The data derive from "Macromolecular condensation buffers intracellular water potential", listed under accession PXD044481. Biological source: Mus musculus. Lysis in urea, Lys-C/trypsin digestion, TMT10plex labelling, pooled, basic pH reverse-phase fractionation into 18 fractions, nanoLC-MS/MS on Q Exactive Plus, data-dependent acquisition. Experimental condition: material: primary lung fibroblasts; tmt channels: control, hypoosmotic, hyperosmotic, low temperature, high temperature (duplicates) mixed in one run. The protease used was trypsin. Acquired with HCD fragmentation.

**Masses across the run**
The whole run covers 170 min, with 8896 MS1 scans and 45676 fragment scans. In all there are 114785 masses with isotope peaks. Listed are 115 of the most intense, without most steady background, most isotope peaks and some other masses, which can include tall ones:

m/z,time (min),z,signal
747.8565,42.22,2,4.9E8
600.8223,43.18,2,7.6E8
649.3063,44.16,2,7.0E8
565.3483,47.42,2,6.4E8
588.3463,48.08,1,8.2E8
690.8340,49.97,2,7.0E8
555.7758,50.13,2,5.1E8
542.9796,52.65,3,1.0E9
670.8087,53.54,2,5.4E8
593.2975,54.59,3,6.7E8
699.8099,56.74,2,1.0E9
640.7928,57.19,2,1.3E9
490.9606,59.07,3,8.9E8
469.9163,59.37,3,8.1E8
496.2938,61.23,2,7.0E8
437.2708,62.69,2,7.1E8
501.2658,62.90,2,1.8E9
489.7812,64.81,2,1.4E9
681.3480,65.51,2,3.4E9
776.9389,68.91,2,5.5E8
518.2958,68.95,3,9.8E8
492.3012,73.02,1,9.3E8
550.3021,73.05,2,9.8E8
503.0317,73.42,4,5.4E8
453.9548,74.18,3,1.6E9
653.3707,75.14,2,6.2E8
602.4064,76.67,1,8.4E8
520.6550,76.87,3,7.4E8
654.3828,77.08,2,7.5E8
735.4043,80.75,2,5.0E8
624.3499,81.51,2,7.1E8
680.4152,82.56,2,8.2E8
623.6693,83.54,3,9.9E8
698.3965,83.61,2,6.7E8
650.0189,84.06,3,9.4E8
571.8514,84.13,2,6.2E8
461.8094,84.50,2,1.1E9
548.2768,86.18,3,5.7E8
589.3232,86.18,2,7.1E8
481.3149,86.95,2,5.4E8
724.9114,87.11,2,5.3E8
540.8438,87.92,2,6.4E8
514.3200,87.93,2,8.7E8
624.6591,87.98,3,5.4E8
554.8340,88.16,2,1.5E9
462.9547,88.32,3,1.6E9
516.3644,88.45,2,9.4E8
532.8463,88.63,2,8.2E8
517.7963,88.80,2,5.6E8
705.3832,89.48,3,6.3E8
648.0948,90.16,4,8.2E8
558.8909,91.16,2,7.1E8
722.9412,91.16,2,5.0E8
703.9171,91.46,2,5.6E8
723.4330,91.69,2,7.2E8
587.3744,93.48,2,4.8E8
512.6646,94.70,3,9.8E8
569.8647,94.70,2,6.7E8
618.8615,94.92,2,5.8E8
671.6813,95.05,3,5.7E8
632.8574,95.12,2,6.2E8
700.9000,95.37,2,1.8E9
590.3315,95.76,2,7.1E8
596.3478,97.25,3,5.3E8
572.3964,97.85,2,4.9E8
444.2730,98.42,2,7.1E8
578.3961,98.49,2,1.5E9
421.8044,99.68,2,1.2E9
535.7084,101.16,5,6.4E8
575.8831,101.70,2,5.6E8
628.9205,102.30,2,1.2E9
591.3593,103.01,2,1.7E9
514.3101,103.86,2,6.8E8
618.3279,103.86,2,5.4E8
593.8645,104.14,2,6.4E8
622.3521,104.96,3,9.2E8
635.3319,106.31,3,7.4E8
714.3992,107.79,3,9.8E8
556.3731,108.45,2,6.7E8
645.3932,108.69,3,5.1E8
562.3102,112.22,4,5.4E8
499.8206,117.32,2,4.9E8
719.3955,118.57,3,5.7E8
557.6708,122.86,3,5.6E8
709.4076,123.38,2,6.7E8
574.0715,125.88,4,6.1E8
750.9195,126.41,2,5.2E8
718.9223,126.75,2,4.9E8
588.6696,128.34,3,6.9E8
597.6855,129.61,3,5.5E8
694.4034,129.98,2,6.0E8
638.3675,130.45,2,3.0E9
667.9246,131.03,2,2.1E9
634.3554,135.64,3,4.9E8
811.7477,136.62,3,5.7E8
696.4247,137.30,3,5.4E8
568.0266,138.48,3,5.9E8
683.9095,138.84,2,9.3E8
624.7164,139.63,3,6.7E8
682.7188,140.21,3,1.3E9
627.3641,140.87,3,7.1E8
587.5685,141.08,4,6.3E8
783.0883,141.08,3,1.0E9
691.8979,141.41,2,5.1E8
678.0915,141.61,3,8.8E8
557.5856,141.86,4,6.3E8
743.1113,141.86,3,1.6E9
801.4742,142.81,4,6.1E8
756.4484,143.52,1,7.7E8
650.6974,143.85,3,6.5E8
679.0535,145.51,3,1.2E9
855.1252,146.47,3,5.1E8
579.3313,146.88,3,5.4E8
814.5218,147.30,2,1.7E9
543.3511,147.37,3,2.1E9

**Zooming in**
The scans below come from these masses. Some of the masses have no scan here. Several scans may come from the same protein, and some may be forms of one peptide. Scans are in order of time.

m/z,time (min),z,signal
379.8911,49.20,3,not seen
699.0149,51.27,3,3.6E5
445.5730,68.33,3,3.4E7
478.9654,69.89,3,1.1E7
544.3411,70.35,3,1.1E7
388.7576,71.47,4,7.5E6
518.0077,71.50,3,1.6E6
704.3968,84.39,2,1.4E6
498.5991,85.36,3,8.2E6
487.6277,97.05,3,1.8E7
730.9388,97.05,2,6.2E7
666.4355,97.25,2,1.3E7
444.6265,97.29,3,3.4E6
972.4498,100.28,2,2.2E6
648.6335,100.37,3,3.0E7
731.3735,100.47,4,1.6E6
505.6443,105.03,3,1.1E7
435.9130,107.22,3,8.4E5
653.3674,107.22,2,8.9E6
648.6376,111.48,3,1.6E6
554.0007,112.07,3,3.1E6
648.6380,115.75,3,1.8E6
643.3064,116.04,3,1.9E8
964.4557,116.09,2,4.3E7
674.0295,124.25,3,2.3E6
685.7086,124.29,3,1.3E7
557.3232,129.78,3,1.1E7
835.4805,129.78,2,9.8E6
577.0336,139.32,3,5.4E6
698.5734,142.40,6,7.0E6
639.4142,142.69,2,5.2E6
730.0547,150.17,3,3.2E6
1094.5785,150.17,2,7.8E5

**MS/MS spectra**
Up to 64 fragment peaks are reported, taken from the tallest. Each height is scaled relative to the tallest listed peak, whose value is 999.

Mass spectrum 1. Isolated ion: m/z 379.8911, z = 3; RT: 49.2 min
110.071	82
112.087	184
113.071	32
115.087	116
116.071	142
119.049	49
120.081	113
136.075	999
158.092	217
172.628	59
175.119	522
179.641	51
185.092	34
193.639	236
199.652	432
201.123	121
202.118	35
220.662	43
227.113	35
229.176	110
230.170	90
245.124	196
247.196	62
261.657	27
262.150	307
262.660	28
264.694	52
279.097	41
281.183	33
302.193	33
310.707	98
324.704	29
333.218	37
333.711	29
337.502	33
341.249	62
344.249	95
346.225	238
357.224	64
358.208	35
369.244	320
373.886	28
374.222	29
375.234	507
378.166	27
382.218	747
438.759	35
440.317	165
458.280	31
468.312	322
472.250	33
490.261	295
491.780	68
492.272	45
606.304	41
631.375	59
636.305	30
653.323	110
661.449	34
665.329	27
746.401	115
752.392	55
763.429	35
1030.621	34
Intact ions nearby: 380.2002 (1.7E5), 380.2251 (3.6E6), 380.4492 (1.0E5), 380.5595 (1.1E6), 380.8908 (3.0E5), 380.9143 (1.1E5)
Labelled peaks:
112.09 → imm R-NH3
136.08 → imm Y
158.09 → y1-NH3+
175.12 → y1+
193.64 → b1++
201.12 → int(IS)
230.17 → tag ion
245.12 → y2-NH3+
262.15 → y2+
279.10 → int(YD)
324.70 → b3++
357.22 → y3-H2O+
358.21 → y3-NH3+
373.89 → precursor-H2O+++
374.22 → precursor-H2O+++ 13C
375.23 → y3+
378.17 → int(VYD)
382.22 → b4++
438.76 → b5++
468.31 → b2-NH3+
472.25 → y4-H2O+
490.26 → y4+
631.38 → b3-NH3+
653.32 → y5+
746.40 → b4-NH3+
752.39 → y6+
763.43 → b4+
Shortlist:
#1 [TMT6plex]-RVYDISR | uncertain, 50%
#2 [TMT6plex]-RVYDLSR | uncertain, 50%
Source protein: Fatty acid desaturase 3 (Fads3, Q9JJE7) (or a close relative)

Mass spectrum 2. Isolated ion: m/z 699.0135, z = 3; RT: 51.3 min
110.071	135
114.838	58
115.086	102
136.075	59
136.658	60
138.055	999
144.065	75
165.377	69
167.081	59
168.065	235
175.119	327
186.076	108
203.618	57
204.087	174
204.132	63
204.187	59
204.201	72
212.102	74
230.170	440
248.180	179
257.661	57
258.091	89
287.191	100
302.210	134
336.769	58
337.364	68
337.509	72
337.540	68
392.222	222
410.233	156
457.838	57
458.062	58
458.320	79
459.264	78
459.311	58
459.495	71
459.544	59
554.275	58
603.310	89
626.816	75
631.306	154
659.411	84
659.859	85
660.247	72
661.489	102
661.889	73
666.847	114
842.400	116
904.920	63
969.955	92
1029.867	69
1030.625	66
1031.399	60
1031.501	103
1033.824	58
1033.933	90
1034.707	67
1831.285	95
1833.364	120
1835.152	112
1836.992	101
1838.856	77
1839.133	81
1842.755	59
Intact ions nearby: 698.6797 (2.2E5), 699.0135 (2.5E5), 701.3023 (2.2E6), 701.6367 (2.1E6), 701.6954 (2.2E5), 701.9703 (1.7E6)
Labelled peaks: none
Shortlist: unknown

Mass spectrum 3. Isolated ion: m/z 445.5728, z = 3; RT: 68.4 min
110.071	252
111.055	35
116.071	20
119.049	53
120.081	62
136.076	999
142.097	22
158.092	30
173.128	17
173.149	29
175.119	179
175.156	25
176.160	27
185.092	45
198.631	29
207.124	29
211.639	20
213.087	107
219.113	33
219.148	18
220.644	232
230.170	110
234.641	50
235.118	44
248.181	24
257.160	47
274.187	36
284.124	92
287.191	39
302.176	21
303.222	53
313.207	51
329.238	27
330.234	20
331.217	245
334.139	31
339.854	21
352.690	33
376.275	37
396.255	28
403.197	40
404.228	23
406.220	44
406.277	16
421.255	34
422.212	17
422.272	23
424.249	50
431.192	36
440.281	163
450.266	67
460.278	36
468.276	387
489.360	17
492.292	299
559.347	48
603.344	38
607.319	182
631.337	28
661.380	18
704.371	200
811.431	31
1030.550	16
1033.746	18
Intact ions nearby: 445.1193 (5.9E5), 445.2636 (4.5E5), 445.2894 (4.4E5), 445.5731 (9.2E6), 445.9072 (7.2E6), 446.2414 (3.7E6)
Labelled peaks:
110.07 → imm H
120.08 → imm F
136.08 → imm Y
158.09 → y1-NH3+
175.12 → y1+
185.09 → int(PD-CO)
213.09 → int(PD)
219.11 → int(AF)
230.17 → tag ion
234.64 → b2++
257.16 → y2-NH3+
274.19 → y2+
284.12 → int(PDA)
303.22 → a1+
331.22 → b1+
334.14 → int(DAF)
352.69 → y6++
404.23 → y3-NH3+
421.26 → y3+
422.21 → b5++
431.19 → int(PDAF)
440.28 → a2+
450.27 → b2-H2O+
468.28 → b2+
492.29 → y4+
603.34 → a3+
607.32 → y5+
631.34 → b3+
704.37 → y6+
Shortlist:
#1 [TMT6plex]-THYPDAFVR | secure, 99%
Source protein: Paired mesoderm homeobox protein 1 (Prrx1, P63013) (or a close relative)

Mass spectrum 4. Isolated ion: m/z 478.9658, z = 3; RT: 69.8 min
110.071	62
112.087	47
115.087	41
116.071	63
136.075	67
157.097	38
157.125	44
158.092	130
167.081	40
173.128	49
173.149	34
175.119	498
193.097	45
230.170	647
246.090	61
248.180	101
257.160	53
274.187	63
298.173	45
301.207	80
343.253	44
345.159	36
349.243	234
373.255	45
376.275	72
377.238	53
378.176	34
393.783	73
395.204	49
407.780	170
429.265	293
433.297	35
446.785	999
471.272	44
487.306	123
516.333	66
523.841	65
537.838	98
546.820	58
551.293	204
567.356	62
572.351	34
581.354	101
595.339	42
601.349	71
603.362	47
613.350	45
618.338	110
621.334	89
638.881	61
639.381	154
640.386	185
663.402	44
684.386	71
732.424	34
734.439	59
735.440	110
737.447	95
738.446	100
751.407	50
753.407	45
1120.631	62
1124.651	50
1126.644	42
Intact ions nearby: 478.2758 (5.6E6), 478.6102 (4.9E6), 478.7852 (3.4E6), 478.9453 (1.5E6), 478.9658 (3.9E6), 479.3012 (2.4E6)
Labelled peaks:
112.09 → imm R-NH3
136.08 → imm Y
158.09 → y1-NH3+
175.12 → y1+
230.17 → tag ion
257.16 → y2-NH3+
274.19 → y2+
343.25 → b1+
407.78 → b3++
537.84 → b5++
546.82 → y7++
572.35 → b6-H2O++
581.35 → b6++
621.33 → y5+
732.42 → int(NK[TMT6plex]PY)
Shortlist:
#1 [TMT6plex]-LNK[TMT6plex]PYSVR | secure, 99%
Source protein: Protein HID1 (Hid1, Q8R1F6)
Probably co-isolated: [TMT6plex]-AQPSASLGVGYR (3+, m/z 478.93): y3+ 395.20, b2+ 429.27, y5+ 551.29, b4+ 613.35, b5+ 684.39, y7+ 751.41

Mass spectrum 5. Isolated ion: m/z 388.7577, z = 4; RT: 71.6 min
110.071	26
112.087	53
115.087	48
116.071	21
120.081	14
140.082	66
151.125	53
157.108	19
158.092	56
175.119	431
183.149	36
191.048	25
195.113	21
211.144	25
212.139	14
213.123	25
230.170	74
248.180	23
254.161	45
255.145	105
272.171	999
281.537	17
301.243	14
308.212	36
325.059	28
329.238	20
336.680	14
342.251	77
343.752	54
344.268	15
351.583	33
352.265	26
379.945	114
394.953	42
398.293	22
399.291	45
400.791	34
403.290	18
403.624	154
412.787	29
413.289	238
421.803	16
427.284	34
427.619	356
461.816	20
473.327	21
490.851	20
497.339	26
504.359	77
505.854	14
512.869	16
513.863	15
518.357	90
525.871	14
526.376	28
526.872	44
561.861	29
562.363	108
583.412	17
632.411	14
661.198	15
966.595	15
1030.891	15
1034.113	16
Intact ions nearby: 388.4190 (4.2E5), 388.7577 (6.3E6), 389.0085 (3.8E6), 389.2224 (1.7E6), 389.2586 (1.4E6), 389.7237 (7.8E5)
Labelled peaks:
112.09 → imm R-NH3
157.11 → y1-H2O+
158.09 → y1-NH3+
175.12 → y1+
183.15 → int(PL-CO)
211.14 → int(PL)
230.17 → tag ion
254.16 → y2-H2O+
255.15 → y2-NH3+
272.17 → y2+
281.54 → b3+++
301.24 → a1+
329.24 → b1+
343.75 → b2++
351.58 → b5+++
413.29 → b3-NH3++
421.80 → b3++
427.62 → b7+++
461.82 → b4-NH3++
518.36 → b5-NH3++
526.87 → b5++
583.41 → b6++
632.41 → b7-NH3++
Shortlist:
#1 [TMT6plex]-VK[TMT6plex]RPLLDPR | secure, 98%
Source protein: NudC domain-containing protein 1 (Nudcd1, Q6PIP5)

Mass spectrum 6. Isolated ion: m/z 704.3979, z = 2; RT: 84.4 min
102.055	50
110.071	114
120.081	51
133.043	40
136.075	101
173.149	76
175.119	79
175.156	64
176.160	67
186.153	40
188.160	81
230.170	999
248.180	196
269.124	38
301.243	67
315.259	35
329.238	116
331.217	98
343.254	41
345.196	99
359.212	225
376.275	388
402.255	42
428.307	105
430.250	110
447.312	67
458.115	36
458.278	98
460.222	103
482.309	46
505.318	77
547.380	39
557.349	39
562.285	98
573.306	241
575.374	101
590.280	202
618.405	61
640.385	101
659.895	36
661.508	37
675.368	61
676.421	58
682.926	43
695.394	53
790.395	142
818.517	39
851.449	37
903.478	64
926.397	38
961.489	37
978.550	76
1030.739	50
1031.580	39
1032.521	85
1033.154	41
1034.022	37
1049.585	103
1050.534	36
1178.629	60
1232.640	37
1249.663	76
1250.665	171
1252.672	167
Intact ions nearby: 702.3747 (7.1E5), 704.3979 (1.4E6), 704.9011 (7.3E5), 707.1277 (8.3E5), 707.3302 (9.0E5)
Labelled peaks:
102.06 → imm E
133.04 → imm C(cam)
230.17 → tag ion
331.22 → a1+
359.21 → b1+
376.28 → y1+
402.26 → a2+
430.25 → b2+
505.32 → y2+
562.29 → a3+
590.28 → b3+
618.41 → y3+
695.39 → precursor-H2O++
790.40 → b5+
818.52 → y5+
903.48 → b6+
978.55 → y6+
1031.58 → y7-H2O+
1032.52 → b7+
1049.59 → y7+
Shortlist:
#1 [TMT6plex]-EAC[Carbamidomethyl]ISLEK[TMT6plex] | secure, 99%
Source protein: Protein argonaute-3 (Ago3, Q8CJF9)

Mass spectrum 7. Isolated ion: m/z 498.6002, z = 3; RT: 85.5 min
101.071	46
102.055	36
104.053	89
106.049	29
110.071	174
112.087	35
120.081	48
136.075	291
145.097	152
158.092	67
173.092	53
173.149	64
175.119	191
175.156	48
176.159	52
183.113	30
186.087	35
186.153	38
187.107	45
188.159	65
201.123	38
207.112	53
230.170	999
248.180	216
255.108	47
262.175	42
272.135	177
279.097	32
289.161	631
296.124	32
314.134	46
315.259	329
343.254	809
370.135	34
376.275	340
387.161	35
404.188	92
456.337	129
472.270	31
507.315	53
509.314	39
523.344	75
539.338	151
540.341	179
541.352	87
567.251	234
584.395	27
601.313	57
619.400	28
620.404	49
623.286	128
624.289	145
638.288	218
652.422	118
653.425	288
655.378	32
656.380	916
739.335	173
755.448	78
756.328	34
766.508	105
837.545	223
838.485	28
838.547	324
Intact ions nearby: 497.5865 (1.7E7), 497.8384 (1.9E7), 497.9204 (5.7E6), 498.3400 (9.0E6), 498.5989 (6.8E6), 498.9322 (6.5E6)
Labelled peaks:
112.09 → imm R-NH3
136.08 → imm Y
145.10 → int(TA-CO)
158.09 → y1-NH3+
173.09 → int(TA)
175.12 → y1+
183.11 → int(VT-H2O)
201.12 → int(VT)
230.17 → tag ion
272.14 → y2-NH3+
279.10 → int(YD)
289.16 → y2+
296.12 → int(PTD-H2O)
314.13 → int(PTD)
315.26 → a1+
343.25 → b1+
387.16 → y3-NH3+
404.19 → y3+
523.34 → b3-H2O+
541.35 → b3+
567.25 → y4+
638.29 → y5+
656.38 → b4+
739.34 → y6+
755.45 → b5+
838.49 → b6-H2O+
Shortlist:
#1 [TMT6plex]-LPTDVTAYDNR | probable, 90%
Source protein: NudC domain-containing protein 1 (Nudcd1, Q6PIP5)

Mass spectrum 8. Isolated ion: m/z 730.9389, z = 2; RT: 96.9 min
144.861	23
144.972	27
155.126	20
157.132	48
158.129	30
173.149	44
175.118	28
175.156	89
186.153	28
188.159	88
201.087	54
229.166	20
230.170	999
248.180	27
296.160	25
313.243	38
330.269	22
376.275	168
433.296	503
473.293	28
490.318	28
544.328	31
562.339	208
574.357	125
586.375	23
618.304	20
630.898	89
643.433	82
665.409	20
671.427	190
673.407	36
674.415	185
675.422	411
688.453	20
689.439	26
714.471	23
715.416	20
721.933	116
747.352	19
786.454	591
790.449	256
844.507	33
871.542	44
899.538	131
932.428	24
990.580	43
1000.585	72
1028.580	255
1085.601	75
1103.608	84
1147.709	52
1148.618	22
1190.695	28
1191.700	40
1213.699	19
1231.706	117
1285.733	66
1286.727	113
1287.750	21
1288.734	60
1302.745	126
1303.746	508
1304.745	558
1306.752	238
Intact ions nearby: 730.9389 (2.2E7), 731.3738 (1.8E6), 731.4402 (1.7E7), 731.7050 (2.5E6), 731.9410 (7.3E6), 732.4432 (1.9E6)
Labelled peaks:
201.09 → b2+
230.17 → tag ion
296.16 → b3-H2O+
376.28 → y1+
433.30 → y2+
473.29 → int(K[TMT6plex]D)
544.33 → y3-H2O+
562.34 → y3+
574.36 → y6++
586.38 → int(LK[TMT6plex]D)
630.90 → y7++
643.43 → a4+
665.41 → y8-H2O++
671.43 → b4+
673.41 → int(SLK[TMT6plex]D)
674.42 → y8++
675.42 → y4+
715.42 → int(K[TMT6plex]DLE)
721.93 → precursor-H2O++
786.45 → b5+
790.45 → y5+
871.54 → a6+
899.54 → b6+
1000.59 → a7+
1028.58 → b7+
1085.60 → b8+
1147.71 → y6+
Shortlist:
#1 [Acetyl]-ASLK[TMT6plex]DLEGK[TMT6plex] | secure, 99%
Source protein: Fatty acid-binding protein 5 (Fabp5, Q05816)

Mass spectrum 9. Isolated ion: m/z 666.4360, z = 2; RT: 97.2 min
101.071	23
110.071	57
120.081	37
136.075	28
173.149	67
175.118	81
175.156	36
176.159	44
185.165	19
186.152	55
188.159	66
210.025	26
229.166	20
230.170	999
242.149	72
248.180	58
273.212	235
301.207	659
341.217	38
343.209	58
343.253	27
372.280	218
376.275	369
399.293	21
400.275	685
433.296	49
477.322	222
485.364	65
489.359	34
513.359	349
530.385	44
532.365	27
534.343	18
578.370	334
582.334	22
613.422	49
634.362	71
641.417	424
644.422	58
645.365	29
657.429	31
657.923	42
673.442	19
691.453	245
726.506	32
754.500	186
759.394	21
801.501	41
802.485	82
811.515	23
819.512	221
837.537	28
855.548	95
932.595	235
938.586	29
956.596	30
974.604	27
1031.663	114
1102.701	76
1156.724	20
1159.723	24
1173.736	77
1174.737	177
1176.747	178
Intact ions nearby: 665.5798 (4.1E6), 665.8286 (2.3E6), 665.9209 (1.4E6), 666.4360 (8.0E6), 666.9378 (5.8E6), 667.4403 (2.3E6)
Labelled peaks:
101.07 → imm Q
230.17 → tag ion
242.15 → int(IQ)
273.21 → a1+
301.21 → b1+
341.22 → int(VIQ)
372.28 → a2+
376.28 → y1+
400.28 → b2+
477.32 → y2+
485.36 → a3+
513.36 → b3+
578.37 → y3+
613.42 → a4+
641.42 → b4+
657.43 → precursor-H2O++
657.92 → precursor-NH3++
673.44 → y4-H2O+
691.45 → y4+
726.51 → a5+
754.50 → b5+
801.50 → y5-H2O+
802.49 → y5-NH3+
819.51 → y5+
837.54 → b6-H2O+
855.55 → b6+
932.60 → y6+
938.59 → b7-H2O+
956.60 → b7+
1031.66 → y7+
Shortlist:
#1 [TMT6plex]-AVIQLTTK[TMT6plex] | secure, 99%
Source protein: Protein HID1 (Hid1, Q8R1F6)

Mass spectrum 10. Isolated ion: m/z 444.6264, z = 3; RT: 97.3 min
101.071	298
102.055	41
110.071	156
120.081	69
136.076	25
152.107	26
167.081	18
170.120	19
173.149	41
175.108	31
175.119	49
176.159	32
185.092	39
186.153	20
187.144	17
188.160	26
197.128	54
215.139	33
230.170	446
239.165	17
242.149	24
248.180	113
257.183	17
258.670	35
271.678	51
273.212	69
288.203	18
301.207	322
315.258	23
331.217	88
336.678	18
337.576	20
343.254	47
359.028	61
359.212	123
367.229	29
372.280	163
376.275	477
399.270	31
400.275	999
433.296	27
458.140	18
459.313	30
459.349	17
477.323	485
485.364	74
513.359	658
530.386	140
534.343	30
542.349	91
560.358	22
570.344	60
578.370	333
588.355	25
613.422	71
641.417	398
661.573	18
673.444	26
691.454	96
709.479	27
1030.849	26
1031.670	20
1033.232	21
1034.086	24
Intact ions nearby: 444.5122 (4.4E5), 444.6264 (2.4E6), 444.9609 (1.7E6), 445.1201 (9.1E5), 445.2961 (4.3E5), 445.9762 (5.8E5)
The same neutral mass as scan 9, in a different charge state and at about the same time. Shared peaks include that scan's b2+, b3+, b4+, y1+, y2+, y3+, y4+ and y7+.
Labelled peaks:
101.07 → imm Q
187.14 → int(LT-CO)
197.13 → int(LT-H2O)
215.14 → int(LT)
230.17 → tag ion
239.17 → y2++
242.15 → int(IQ)
273.21 → a1+
301.21 → b1+
372.28 → a2+
376.28 → y1+
400.28 → b2+
459.31 → y2-H2O+
477.32 → y2+
485.36 → a3+
513.36 → b3+
560.36 → y3-H2O+
578.37 → y3+
613.42 → a4+
641.42 → b4+
673.44 → y4-H2O+
691.45 → y4+
1031.67 → y7+
Shortlist:
#1 [TMT6plex]-AVIQLTTK[TMT6plex] | secure, 99%
Source protein: Protein HID1 (Hid1, Q8R1F6)

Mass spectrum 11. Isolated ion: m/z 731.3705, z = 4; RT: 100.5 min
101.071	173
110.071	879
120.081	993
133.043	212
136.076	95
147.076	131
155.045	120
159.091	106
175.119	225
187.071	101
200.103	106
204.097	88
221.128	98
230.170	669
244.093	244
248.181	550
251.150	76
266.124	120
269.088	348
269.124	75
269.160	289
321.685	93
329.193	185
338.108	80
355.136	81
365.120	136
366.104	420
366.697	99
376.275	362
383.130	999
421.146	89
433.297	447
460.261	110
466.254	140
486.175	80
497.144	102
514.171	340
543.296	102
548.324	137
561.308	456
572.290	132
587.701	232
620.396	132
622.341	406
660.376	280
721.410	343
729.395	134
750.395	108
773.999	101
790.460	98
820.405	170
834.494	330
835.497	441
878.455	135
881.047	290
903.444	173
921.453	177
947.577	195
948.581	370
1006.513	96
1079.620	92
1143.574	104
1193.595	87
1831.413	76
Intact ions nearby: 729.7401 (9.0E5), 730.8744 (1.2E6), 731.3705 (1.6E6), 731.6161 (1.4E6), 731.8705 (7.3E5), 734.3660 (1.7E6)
Labelled peaks:
101.07 → imm Q
110.07 → imm H
120.08 → imm F
133.04 → imm C(cam)
159.09 → imm W
230.17 → tag ion
244.09 → int(DGA)
366.70 → y4-H2O++
376.28 → y1+
433.30 → y2+
460.26 → b2+
543.30 → b3-H2O+
548.32 → y3+
561.31 → b3+
572.29 → y7++
660.38 → b4+
750.40 → y4+
820.41 → b5+
878.46 → y5+
903.44 → b6-H2O+
921.45 → b6+
1006.51 → y6+
1143.57 → y7+
Shortlist:
#1 [TMT6plex]-TETVC[Carbamidomethyl]TFQDGALVQHQQW[Oxidation]DGK[TMT6plex] | probable, 90%
Source protein: Fatty acid-binding protein 5 (Fabp5, Q05816)

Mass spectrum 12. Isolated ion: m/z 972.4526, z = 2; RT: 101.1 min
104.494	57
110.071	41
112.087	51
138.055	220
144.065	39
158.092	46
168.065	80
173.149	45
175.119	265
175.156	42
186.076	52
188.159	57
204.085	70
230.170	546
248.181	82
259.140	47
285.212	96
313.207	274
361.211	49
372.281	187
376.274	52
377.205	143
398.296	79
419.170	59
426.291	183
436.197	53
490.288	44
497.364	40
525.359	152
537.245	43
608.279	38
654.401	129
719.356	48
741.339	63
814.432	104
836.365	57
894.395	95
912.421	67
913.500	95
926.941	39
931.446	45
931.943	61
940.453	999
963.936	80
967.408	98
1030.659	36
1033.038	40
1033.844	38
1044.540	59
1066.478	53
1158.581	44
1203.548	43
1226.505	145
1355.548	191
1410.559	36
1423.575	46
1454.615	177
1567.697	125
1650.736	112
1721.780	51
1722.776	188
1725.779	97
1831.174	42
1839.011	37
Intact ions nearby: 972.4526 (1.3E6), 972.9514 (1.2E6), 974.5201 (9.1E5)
Labelled peaks:
112.09 → imm R-NH3
158.09 → y1-NH3+
175.12 → y1+
230.17 → tag ion
259.14 → y2-NH3+
377.21 → b1+
419.17 → y3-NH3+
426.29 → b2-CH4SO+
436.20 → y3+
490.29 → b2+
525.36 → b3-CH4SO+
537.25 → y4+
608.28 → y5+
654.40 → b4-CH4SO+
814.43 → b5-CH4SO+
836.37 → y7+
913.50 → b6-CH4SO+
940.45 → precursor-CH4SO++
963.94 → precursor-NH3++
967.41 → y8+
1044.54 → b7-CH4SO+
1066.48 → y9+
1158.58 → b8-CH4SO+
1226.51 → y10+
1355.55 → y11+
1454.62 → y12+
1567.70 → y13+
1650.74 → b12-H2O+
Shortlist:
#1 [TMT6plex]-M[Oxidation]IVEC[Carbamidomethyl]VMNNATC[Carbamidomethyl]TR | secure, 99%
Source protein: Fatty acid-binding protein 5 (Fabp5, Q05816)

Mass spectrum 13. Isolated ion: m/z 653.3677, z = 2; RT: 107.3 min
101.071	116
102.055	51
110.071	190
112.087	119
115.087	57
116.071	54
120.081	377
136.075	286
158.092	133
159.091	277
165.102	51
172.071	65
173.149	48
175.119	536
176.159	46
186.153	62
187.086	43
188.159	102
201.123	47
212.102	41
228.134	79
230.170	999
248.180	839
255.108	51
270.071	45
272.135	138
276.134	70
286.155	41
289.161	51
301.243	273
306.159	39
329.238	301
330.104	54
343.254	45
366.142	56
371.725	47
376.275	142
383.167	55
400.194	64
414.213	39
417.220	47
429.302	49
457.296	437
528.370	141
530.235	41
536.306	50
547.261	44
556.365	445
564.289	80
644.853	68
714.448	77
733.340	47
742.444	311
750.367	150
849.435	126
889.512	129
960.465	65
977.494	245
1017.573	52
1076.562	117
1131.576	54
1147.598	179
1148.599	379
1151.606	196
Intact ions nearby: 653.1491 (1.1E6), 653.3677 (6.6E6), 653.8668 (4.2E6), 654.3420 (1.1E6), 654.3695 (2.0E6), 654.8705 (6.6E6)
Labelled peaks:
101.07 → imm Q
112.09 → imm R-NH3
120.08 → imm F
158.09 → y1-NH3+
159.09 → imm W
175.12 → y1+
228.13 → int(QV)
230.17 → tag ion
272.14 → y2-NH3+
276.13 → int(FQ)
286.16 → int(VW)
289.16 → y2+
301.24 → a1+
329.24 → b1+
400.19 → y3-NH3+
414.21 → int(QVW)
417.22 → y3+
429.30 → a2+
457.30 → b2+
528.37 → a3+
547.26 → y4-NH3+
556.37 → b3+
564.29 → y4+
644.85 → precursor-NH3++
714.45 → a4+
733.34 → y5-NH3+
742.44 → b4+
750.37 → y5+
849.44 → y6+
889.51 → b5+
960.47 → y7-NH3+
977.49 → y7+
1017.57 → b6+
Shortlist:
#1 [TMT6plex]-VQVWFQNR | secure, 99%
Source protein: Paired mesoderm homeobox protein 1 (Prrx1, P63013) (or a close relative)

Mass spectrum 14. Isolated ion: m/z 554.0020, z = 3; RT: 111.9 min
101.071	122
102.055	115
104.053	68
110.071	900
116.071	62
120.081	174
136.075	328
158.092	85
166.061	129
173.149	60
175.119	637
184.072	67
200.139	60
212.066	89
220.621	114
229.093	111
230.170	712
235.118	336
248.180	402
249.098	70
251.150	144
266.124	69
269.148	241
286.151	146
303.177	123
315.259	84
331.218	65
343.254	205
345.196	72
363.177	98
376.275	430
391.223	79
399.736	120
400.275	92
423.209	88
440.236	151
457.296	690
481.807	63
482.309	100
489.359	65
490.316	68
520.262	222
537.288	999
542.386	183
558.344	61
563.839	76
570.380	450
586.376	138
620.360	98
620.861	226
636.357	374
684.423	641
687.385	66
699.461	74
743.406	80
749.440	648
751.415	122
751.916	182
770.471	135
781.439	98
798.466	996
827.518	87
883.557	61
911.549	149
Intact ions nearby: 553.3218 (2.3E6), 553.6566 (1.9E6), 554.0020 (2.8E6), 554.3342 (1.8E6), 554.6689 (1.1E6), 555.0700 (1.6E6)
Labelled peaks:
101.07 → imm Q
110.07 → imm H
158.09 → y1-NH3+
175.12 → y1+
220.62 → y3++
229.09 → int(NN)
230.17 → tag ion
235.12 → int(PH)
266.12 → int(HQ)
269.15 → y4++
286.15 → y2-NH3+
303.18 → y2+
315.26 → a1+
343.25 → b1+
363.18 → int(PHQ)
400.28 → b2+
423.21 → y3-NH3+
440.24 → y3+
457.30 → b3+
520.26 → y4-NH3+
537.29 → y4+
542.39 → a4+
570.38 → b4+
636.36 → y5+
684.42 → b5+
749.44 → y6+
770.47 → a6+
781.44 → b6-NH3+
798.47 → b6+
883.56 → a7+
911.55 → b7+
Shortlist:
#1 [TMT6plex]-LGGINNILVPHQR | secure, 99%
Source protein: Protein argonaute-3 (Ago3, Q8CJF9) (or a close relative)

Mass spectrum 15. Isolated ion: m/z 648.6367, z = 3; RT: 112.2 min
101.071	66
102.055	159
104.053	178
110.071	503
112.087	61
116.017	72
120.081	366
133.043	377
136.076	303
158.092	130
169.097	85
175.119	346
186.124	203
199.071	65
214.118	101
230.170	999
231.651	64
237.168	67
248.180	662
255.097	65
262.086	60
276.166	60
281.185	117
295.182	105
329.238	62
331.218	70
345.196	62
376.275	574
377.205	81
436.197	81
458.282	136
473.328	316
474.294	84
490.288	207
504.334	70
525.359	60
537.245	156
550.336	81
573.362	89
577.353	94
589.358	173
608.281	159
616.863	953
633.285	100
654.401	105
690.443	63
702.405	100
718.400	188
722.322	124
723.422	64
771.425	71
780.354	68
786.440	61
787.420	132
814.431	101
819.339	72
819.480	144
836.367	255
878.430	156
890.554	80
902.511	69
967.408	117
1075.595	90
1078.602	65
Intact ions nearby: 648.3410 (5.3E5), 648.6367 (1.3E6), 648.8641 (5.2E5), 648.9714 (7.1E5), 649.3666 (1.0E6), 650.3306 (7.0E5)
The same neutral mass as scan 12, in a different charge state, but 11 min later. Shared peaks include that scan's b1+, b2+, y1+, y3+, y4+, y5+, y7+ and y8+.
Labelled peaks:
102.06 → imm E
104.05 → imm M
112.09 → imm R-NH3
133.04 → imm C(cam)
158.09 → y1-NH3+
175.12 → y1+
230.17 → tag ion
276.17 → y2+
377.21 → b1+
436.20 → y3+
490.29 → b2+
525.36 → b3-CH4SO+
537.25 → y4+
589.36 → b3+
608.28 → y5+
654.40 → b4-CH4SO+
718.40 → b4+
722.32 → y6+
814.43 → b5-CH4SO+
819.34 → y7-NH3+
836.37 → y7+
878.43 → b5+
967.41 → y8+
Shortlist:
#1 [TMT6plex]-M[Oxidation]IVEC[Carbamidomethyl]VMNNATC[Carbamidomethyl]TR | secure, 99%
Source protein: Fatty acid-binding protein 5 (Fabp5, Q05816)

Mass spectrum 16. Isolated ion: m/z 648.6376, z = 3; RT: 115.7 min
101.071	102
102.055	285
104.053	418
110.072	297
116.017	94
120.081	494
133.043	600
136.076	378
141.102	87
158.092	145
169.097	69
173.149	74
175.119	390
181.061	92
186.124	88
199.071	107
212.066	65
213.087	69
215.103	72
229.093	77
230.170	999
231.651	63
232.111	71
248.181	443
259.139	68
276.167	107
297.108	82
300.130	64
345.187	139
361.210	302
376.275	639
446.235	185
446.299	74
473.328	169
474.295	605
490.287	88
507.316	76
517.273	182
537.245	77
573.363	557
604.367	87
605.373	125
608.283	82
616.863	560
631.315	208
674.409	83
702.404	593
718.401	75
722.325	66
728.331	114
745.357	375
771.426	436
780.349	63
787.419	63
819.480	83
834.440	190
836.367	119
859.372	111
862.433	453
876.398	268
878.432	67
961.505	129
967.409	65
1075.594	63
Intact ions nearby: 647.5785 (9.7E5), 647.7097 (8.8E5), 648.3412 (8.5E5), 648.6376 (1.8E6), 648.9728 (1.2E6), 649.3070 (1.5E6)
The same neutral mass as scan 12, at another charge, but 15 min later. A modification may sit on another residue here, which would move the fragments between the two sites. Shared peaks include scan 12's y1+, y4+, y5+ and y7+.
Labelled peaks:
102.06 → imm E
104.05 → imm M
133.04 → imm C(cam)
158.09 → y1-NH3+
175.12 → y1+
230.17 → tag ion
259.14 → y2-NH3+
276.17 → y2+
300.13 → int(NNA)
361.21 → b1+
446.30 → a2+
474.30 → b2+
537.25 → y4+
573.36 → b3+
608.28 → y5+
674.41 → a4+
702.40 → b4+
722.33 → y6+
834.44 → a5+
836.37 → y7+
862.43 → b5+
961.51 → b6+
Shortlist:
#1 [TMT6plex]-MIVEC[Carbamidomethyl]VM[Oxidation]NNATC[Carbamidomethyl]TR | secure, 99%
Source protein: Fatty acid-binding protein 5 (Fabp5, Q05816)

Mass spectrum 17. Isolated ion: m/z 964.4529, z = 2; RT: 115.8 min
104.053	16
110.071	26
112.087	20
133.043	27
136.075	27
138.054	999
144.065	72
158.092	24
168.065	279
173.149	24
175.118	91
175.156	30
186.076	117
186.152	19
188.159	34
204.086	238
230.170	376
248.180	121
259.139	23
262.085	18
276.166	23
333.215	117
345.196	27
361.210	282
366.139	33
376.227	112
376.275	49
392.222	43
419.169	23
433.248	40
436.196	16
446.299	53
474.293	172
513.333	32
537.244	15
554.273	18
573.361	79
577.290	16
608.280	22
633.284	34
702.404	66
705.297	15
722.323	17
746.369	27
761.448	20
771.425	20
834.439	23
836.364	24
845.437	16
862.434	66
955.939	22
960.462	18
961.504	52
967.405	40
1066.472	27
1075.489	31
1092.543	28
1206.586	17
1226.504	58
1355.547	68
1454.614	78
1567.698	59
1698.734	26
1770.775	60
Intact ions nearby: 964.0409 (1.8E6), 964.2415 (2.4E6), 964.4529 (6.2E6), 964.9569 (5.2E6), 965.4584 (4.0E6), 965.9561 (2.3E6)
Compared with scan 15, this peptide measures about 16.00 Da lighter. Shared peaks include that scan's y1+, y2+, y3+, y4+, y5+, y6+, y7+ and y8+. Moved by the same mass: scan 15's b1+ to 361.21, b2+ to 474.29, b3+ to 573.36, b4+ to 702.40, b5+ to 862.43.
Labelled peaks:
104.05 → imm M
112.09 → imm R-NH3
133.04 → imm C(cam)
158.09 → y1-NH3+
175.12 → y1+
230.17 → tag ion
259.14 → y2-NH3+
276.17 → y2+
333.22 → a1+
361.21 → b1+
419.17 → y3-NH3+
436.20 → y3+
446.30 → a2+
474.29 → b2+
537.24 → y4+
573.36 → b3+
608.28 → y5+
702.40 → b4+
705.30 → y6-NH3+
722.32 → y6+
834.44 → a5+
836.36 → y7+
862.43 → b5+
955.94 → precursor-NH3++
961.50 → b6+
967.41 → y8+
1066.47 → y9+
1092.54 → b7+
1206.59 → b8+
1226.50 → y10+
1355.55 → y11+
1454.61 → y12+
1567.70 → y13+
Shortlist:
#1 [TMT6plex]-MIVEC[Carbamidomethyl]VMNNATC[Carbamidomethyl]TR | secure, 99%
Source protein: Fatty acid-binding protein 5 (Fabp5, Q05816)

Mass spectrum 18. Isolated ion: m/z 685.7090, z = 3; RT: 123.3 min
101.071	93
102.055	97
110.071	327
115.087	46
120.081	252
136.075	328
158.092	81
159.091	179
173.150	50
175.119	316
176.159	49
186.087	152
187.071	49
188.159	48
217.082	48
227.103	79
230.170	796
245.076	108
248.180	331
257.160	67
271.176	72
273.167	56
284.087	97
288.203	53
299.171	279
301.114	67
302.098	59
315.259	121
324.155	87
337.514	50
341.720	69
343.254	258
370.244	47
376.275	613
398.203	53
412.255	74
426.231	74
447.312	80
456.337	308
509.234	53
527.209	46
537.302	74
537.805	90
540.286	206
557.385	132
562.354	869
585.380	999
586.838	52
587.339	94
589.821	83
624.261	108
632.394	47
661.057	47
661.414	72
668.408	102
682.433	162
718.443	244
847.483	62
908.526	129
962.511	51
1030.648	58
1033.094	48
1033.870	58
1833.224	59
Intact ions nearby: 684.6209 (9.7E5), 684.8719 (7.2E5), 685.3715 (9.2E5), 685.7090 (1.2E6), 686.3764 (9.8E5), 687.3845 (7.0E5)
Labelled peaks:
101.07 → imm Q
102.06 → imm E
158.09 → int(GQ-CO)
159.09 → imm W
186.09 → int(GQ)
187.07 → int(EG)
217.08 → int(DE-CO)
227.10 → int(EP)
230.17 → tag ion
245.08 → int(DE)
273.17 → y2-NH3++
284.09 → int(DEG-H2O)
301.11 → int(GQD)
302.10 → int(DEG)
315.26 → a1+
324.16 → int(EPP)
343.25 → b1+
376.28 → y1+
456.34 → b2+
509.23 → int(PPEGQ)
527.21 → int(PEGQD)
557.39 → a3+
562.35 → y2+
585.38 → b3+
624.26 → int(PPEGQD)
682.43 → b4+
718.44 → y4+
847.48 → y5+
908.53 → b6+
962.51 → y6+
Shortlist:
#1 [TMT6plex]-ILEPPEGQDEGVWK[TMT6plex] | secure, 99%
Source protein: MOB-like protein phocein (Mob4, Q6PEB6)

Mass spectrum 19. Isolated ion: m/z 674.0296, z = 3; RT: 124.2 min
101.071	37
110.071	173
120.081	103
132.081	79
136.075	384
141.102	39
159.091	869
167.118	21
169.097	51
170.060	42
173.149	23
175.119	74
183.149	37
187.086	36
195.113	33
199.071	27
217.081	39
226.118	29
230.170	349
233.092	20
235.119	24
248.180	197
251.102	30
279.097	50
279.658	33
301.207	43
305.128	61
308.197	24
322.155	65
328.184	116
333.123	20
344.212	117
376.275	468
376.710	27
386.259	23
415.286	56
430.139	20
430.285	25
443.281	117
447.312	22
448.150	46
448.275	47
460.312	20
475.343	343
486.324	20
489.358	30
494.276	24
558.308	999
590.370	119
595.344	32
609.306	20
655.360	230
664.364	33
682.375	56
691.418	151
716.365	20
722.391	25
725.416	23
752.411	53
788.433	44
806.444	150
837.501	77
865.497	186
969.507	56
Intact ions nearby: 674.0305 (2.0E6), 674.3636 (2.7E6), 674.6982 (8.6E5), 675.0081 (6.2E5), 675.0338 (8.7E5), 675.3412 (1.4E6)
Labelled peaks:
136.08 → imm Y
159.09 → imm W
167.12 → int(PP-CO)
195.11 → int(PP)
199.07 → int(DT-H2O)
217.08 → int(DT)
230.17 → tag ion
251.10 → int(YD-CO)
279.10 → int(YD)
308.20 → int(PPI)
344.21 → b1+
376.28 → y1+
415.29 → a2+
443.28 → b2+
475.34 → y2+
494.28 → int(PPIW)
558.31 → b3+
590.37 → y3+
655.36 → b4+
691.42 → y4+
752.41 → b5+
788.43 → y5-H2O+
806.44 → y5+
837.50 → a6+
865.50 → b6+
969.51 → y6+
Shortlist:
#1 [TMT6plex]-NVDPPIWYDTDVK[TMT6plex] | secure, 99%
Source protein: Protein HID1 (Hid1, Q8R1F6)

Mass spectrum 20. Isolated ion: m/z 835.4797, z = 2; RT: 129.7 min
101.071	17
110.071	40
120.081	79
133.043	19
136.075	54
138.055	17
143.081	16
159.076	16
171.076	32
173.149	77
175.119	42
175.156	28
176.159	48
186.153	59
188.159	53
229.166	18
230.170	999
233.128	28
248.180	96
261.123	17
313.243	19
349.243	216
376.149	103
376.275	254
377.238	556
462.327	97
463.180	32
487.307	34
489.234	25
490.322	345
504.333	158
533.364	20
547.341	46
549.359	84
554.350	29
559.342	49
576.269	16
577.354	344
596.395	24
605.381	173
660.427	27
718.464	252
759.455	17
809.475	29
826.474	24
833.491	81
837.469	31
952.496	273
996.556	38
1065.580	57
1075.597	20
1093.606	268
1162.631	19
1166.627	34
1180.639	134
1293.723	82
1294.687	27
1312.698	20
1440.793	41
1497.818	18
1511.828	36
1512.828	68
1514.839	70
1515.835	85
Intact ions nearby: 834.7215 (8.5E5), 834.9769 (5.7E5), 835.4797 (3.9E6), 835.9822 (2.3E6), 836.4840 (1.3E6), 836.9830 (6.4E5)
Labelled peaks:
101.07 → imm Q
120.08 → imm F
136.08 → imm Y
230.17 → tag ion
233.13 → int(PY-CO)
261.12 → int(PY)
349.24 → a1+
376.15 → int(PYD)
376.28 → y1+
377.24 → b1+
462.33 → a2+
463.18 → int(SPYD)
487.31 → y2-NH3+
489.23 → int(PYDL)
490.32 → b2+
504.33 → y2+
549.36 → a3+
559.34 → b3-H2O+
577.35 → b3+
605.38 → y3+
718.46 → y4+
809.48 → a5+
826.47 → precursor-H2O++
833.49 → y5+
837.47 → b5+
952.50 → b6+
996.56 → y6+
1065.58 → b7+
1075.60 → y7-H2O+
1093.61 → y7+
1162.63 → y8-H2O+
1166.63 → b8+
1180.64 → y8+
1293.72 → y9+
1294.69 → b9+
Shortlist:
#1 [TMT6plex]-FLSPYDLTQK[TMT6plex] | secure, 99%
Source protein: Large ribosomal subunit protein uL16m (Mrpl16, Q99N93)

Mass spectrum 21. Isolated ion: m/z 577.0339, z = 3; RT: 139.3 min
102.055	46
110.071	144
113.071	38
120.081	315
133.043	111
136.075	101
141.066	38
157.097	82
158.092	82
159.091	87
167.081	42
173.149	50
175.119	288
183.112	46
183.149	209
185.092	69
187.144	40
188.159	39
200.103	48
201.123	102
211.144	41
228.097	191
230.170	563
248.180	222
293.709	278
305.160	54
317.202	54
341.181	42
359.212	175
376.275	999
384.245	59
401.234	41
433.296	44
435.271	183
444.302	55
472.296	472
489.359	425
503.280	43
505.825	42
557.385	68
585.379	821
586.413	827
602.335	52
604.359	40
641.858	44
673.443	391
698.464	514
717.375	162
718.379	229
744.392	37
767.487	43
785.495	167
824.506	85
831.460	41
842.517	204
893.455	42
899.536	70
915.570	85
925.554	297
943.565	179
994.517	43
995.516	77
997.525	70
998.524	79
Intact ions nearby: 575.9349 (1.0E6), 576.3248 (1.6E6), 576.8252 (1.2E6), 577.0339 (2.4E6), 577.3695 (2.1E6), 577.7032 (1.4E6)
Labelled peaks:
102.06 → imm E
157.10 → int(SP-CO)
167.08 → int(SP-H2O)
183.11 → int(LS-H2O)
183.15 → int(PI-CO)
185.09 → int(SP)
201.12 → int(LS)
211.14 → int(PI)
230.17 → tag ion
293.71 → y3++
359.21 → b1+
376.28 → y1+
444.30 → a2+
472.30 → b2+
489.36 → y2+
557.39 → a3+
585.38 → b3+
586.41 → y3+
673.44 → y4+
698.46 → b4+
767.49 → b5-H2O+
785.50 → b5+
824.51 → b6-H2O+
842.52 → b6+
915.57 → a7+
925.55 → b7-H2O+
943.57 → b7+
Shortlist:
#1 [TMT6plex]-ELILSGTLSPIK[TMT6plex] | secure, 99%
Source protein: Protein prenyltransferase alpha subunit repeat containing 1 (Ptar1, A0A494B9V8)

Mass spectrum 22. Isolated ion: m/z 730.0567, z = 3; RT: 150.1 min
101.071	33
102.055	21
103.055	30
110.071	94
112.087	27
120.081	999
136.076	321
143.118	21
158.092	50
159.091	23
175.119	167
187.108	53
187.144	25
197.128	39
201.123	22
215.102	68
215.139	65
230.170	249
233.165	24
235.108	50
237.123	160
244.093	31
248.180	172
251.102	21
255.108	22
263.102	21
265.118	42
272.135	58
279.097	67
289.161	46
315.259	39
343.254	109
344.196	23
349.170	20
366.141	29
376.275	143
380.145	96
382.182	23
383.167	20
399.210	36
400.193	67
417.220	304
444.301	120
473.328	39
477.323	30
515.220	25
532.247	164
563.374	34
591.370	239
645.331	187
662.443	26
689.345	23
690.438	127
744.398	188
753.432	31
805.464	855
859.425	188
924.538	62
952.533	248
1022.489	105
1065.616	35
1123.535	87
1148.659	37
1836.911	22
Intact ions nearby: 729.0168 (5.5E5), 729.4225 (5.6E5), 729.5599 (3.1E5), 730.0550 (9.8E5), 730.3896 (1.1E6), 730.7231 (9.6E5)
Labelled peaks:
101.07 → imm Q
112.09 → imm R-NH3
120.08 → imm F
136.08 → imm Y
158.09 → y1-NH3+
175.12 → y1+
187.11 → int(VD-CO)
187.14 → int(LT-CO)
197.13 → int(LT-H2O)
215.10 → int(VD)
215.14 → int(LT)
230.17 → tag ion
235.11 → int(DF-CO)
237.12 → int(TY-CO)
244.09 → int(DQ)
251.10 → int(YD-CO)
263.10 → int(DF)
265.12 → int(TY)
272.14 → y2-NH3+
279.10 → int(YD)
289.16 → y2+
315.26 → a1+
343.25 → b1+
380.15 → int(TYD)
399.21 → y3-H2O+
400.19 → y3-NH3+
417.22 → y3+
444.30 → b2+
515.22 → y4-NH3+
532.25 → y4+
563.37 → a3+
591.37 → b3+
645.33 → y5+
662.44 → a4+
690.44 → b4+
744.40 → y6+
805.46 → b5+
859.43 → y7+
924.54 → a6+
952.53 → b6+
1022.49 → y8+
1065.62 → b7+
1123.54 → y9+
1148.66 → b8-H2O+
Shortlist:
#1 [TMT6plex]-LTFVDFLTYDVLDQNR | secure, 99%
Source protein: Glutathione S-transferase Mu 5 (Gstm5, P48774)

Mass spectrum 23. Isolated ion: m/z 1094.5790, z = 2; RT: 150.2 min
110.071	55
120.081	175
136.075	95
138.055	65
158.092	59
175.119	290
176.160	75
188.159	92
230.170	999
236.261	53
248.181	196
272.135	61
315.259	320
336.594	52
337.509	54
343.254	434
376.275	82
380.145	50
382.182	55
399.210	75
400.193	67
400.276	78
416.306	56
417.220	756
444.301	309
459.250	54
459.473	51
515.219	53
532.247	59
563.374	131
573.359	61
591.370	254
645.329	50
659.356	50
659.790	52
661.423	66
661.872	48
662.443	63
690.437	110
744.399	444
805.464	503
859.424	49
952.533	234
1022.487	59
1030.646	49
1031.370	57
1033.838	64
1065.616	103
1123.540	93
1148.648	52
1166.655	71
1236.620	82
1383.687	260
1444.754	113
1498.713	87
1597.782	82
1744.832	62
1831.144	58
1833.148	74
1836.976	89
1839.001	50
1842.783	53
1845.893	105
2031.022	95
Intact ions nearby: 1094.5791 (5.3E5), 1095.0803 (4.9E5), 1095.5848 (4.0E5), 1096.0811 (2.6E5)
The same neutral mass as scan 22, in a different charge state and at about the same time. Recurring here: scan 22's y1+, y3+, y4+, y5+, y6+, y7+, y8+ and y9+.
Labelled peaks:
120.08 → imm F
136.08 → imm Y
158.09 → y1-NH3+
175.12 → y1+
230.17 → tag ion
272.14 → y2-NH3+
315.26 → a1+
343.25 → b1+
380.15 → int(TYD)
399.21 → y3-H2O+
400.19 → y3-NH3+
416.31 → a2+
417.22 → y3+
444.30 → b2+
515.22 → y4-NH3+
532.25 → y4+
563.37 → a3+
573.36 → b3-H2O+
591.37 → b3+
645.33 → y5+
662.44 → a4+
690.44 → b4+
744.40 → y6+
805.46 → b5+
859.42 → y7+
952.53 → b6+
1022.49 → y8+
1065.62 → b7+
1123.54 → y9+
1148.65 → b8-H2O+
1166.66 → b8+
1236.62 → y10+
1383.69 → y11+
1444.75 → b10+
1498.71 → y12+
1597.78 → y13+
1845.89 → y15+
Shortlist:
#1 [TMT6plex]-LTFVDFLTYDVLDQNR | secure, 99%
Source protein: Glutathione S-transferase Mu 5 (Gstm5, P48774)

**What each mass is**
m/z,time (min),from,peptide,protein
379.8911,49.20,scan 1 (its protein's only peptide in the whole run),[TMT6plex]-RVYDISR (I or L uncertain),Fads3 (or a close relative) (rests on one peptide)
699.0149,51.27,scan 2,unlabelled,-
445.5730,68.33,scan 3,[TMT6plex]-THYPDAFVR,Prrx1 (or a close relative)
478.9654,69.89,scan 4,[TMT6plex]-LNK[TMT6plex]PYSVR,Hid1
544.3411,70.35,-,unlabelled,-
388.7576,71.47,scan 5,[TMT6plex]-VK[TMT6plex]RPLLDPR,Nudcd1
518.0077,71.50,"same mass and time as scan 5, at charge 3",[TMT6plex]-VK[TMT6plex]RPLLDPR,Nudcd1
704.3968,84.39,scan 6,[TMT6plex]-EAC[Carbamidomethyl]ISLEK[TMT6plex],Ago3
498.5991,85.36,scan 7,[TMT6plex]-LPTDVTAYDNR,Nudcd1
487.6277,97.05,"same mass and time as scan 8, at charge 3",[Acetyl]-ASLK[TMT6plex]DLEGK[TMT6plex],Fabp5
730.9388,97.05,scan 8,[Acetyl]-ASLK[TMT6plex]DLEGK[TMT6plex],Fabp5
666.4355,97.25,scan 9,[TMT6plex]-AVIQLTTK[TMT6plex],Hid1
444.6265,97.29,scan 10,[TMT6plex]-AVIQLTTK[TMT6plex],Hid1
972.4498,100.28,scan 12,[TMT6plex]-M[Oxidation]IVEC[Carbamidomethyl]VMNNATC[Carbamidomethyl]TR,Fabp5
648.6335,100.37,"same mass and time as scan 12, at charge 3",[TMT6plex]-M[Oxidation]IVEC[Carbamidomethyl]VMNNATC[Carbamidomethyl]TR,Fabp5
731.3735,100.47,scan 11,[TMT6plex]-TETVC[Carbamidomethyl]TFQDGALVQHQQW[Oxidation]DGK[TMT6plex],Fabp5
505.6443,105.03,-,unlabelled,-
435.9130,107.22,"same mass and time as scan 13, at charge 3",[TMT6plex]-VQVWFQNR,Prrx1 (or a close relative)
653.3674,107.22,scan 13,[TMT6plex]-VQVWFQNR,Prrx1 (or a close relative)
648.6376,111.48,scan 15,[TMT6plex]-M[Oxidation]IVEC[Carbamidomethyl]VMNNATC[Carbamidomethyl]TR,Fabp5
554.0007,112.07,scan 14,[TMT6plex]-LGGINNILVPHQR,Ago3 (or a close relative)
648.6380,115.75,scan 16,[TMT6plex]-MIVEC[Carbamidomethyl]VM[Oxidation]NNATC[Carbamidomethyl]TR,Fabp5
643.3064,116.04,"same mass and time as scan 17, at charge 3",[TMT6plex]-MIVEC[Carbamidomethyl]VMNNATC[Carbamidomethyl]TR,Fabp5
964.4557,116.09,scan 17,[TMT6plex]-MIVEC[Carbamidomethyl]VMNNATC[Carbamidomethyl]TR,Fabp5
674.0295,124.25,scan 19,[TMT6plex]-NVDPPIWYDTDVK[TMT6plex],Hid1
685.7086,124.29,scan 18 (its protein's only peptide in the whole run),[TMT6plex]-ILEPPEGQDEGVWK[TMT6plex],Mob4 (rests on one peptide)
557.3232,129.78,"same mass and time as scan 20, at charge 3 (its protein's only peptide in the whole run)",[TMT6plex]-FLSPYDLTQK[TMT6plex],Mrpl16 (rests on one peptide)
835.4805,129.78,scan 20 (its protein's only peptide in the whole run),[TMT6plex]-FLSPYDLTQK[TMT6plex],Mrpl16 (rests on one peptide)
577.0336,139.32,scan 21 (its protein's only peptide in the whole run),[TMT6plex]-ELILSGTLSPIK[TMT6plex],Ptar1 (rests on one peptide)
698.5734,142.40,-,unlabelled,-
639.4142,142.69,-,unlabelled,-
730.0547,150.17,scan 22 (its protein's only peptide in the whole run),[TMT6plex]-LTFVDFLTYDVLDQNR,Gstm5 (rests on one peptide)
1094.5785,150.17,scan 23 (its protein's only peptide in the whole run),[TMT6plex]-LTFVDFLTYDVLDQNR,Gstm5 (rests on one peptide)

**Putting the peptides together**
- Scans 3 and 13: 2 peptides of Paired mesoderm homeobox protein 1 (Prrx1, P63013). These scans cover residues 116-124 and 138-145 of its 245 residues. Each could also come from a close relative.
- Scans 4, 9, 10 and 19: 3 peptides of Protein HID1 (Hid1, Q8R1F6). These scans cover residues 13-20, 439-446 and 769-781 of its 788 residues.
- Scans 5 and 7: 2 peptides of NudC domain-containing protein 1 (Nudcd1, Q6PIP5). These scans cover residues 10-18 and 103-113 of its 582 residues.
- Scans 6 and 14: 2 peptides of Protein argonaute-3 (Ago3, Q8CJF9). These scans cover residues 572-584 and 690-697 of its 860 residues. 1 of the peptides could also come from a close relative.
- Scans 8, 11, 12, 15, 16 and 17: 3 peptides of Fatty acid-binding protein 5 (Fabp5, Q05816). These scans cover residues 2-10, 83-103 and 116-129 of its 135 residues.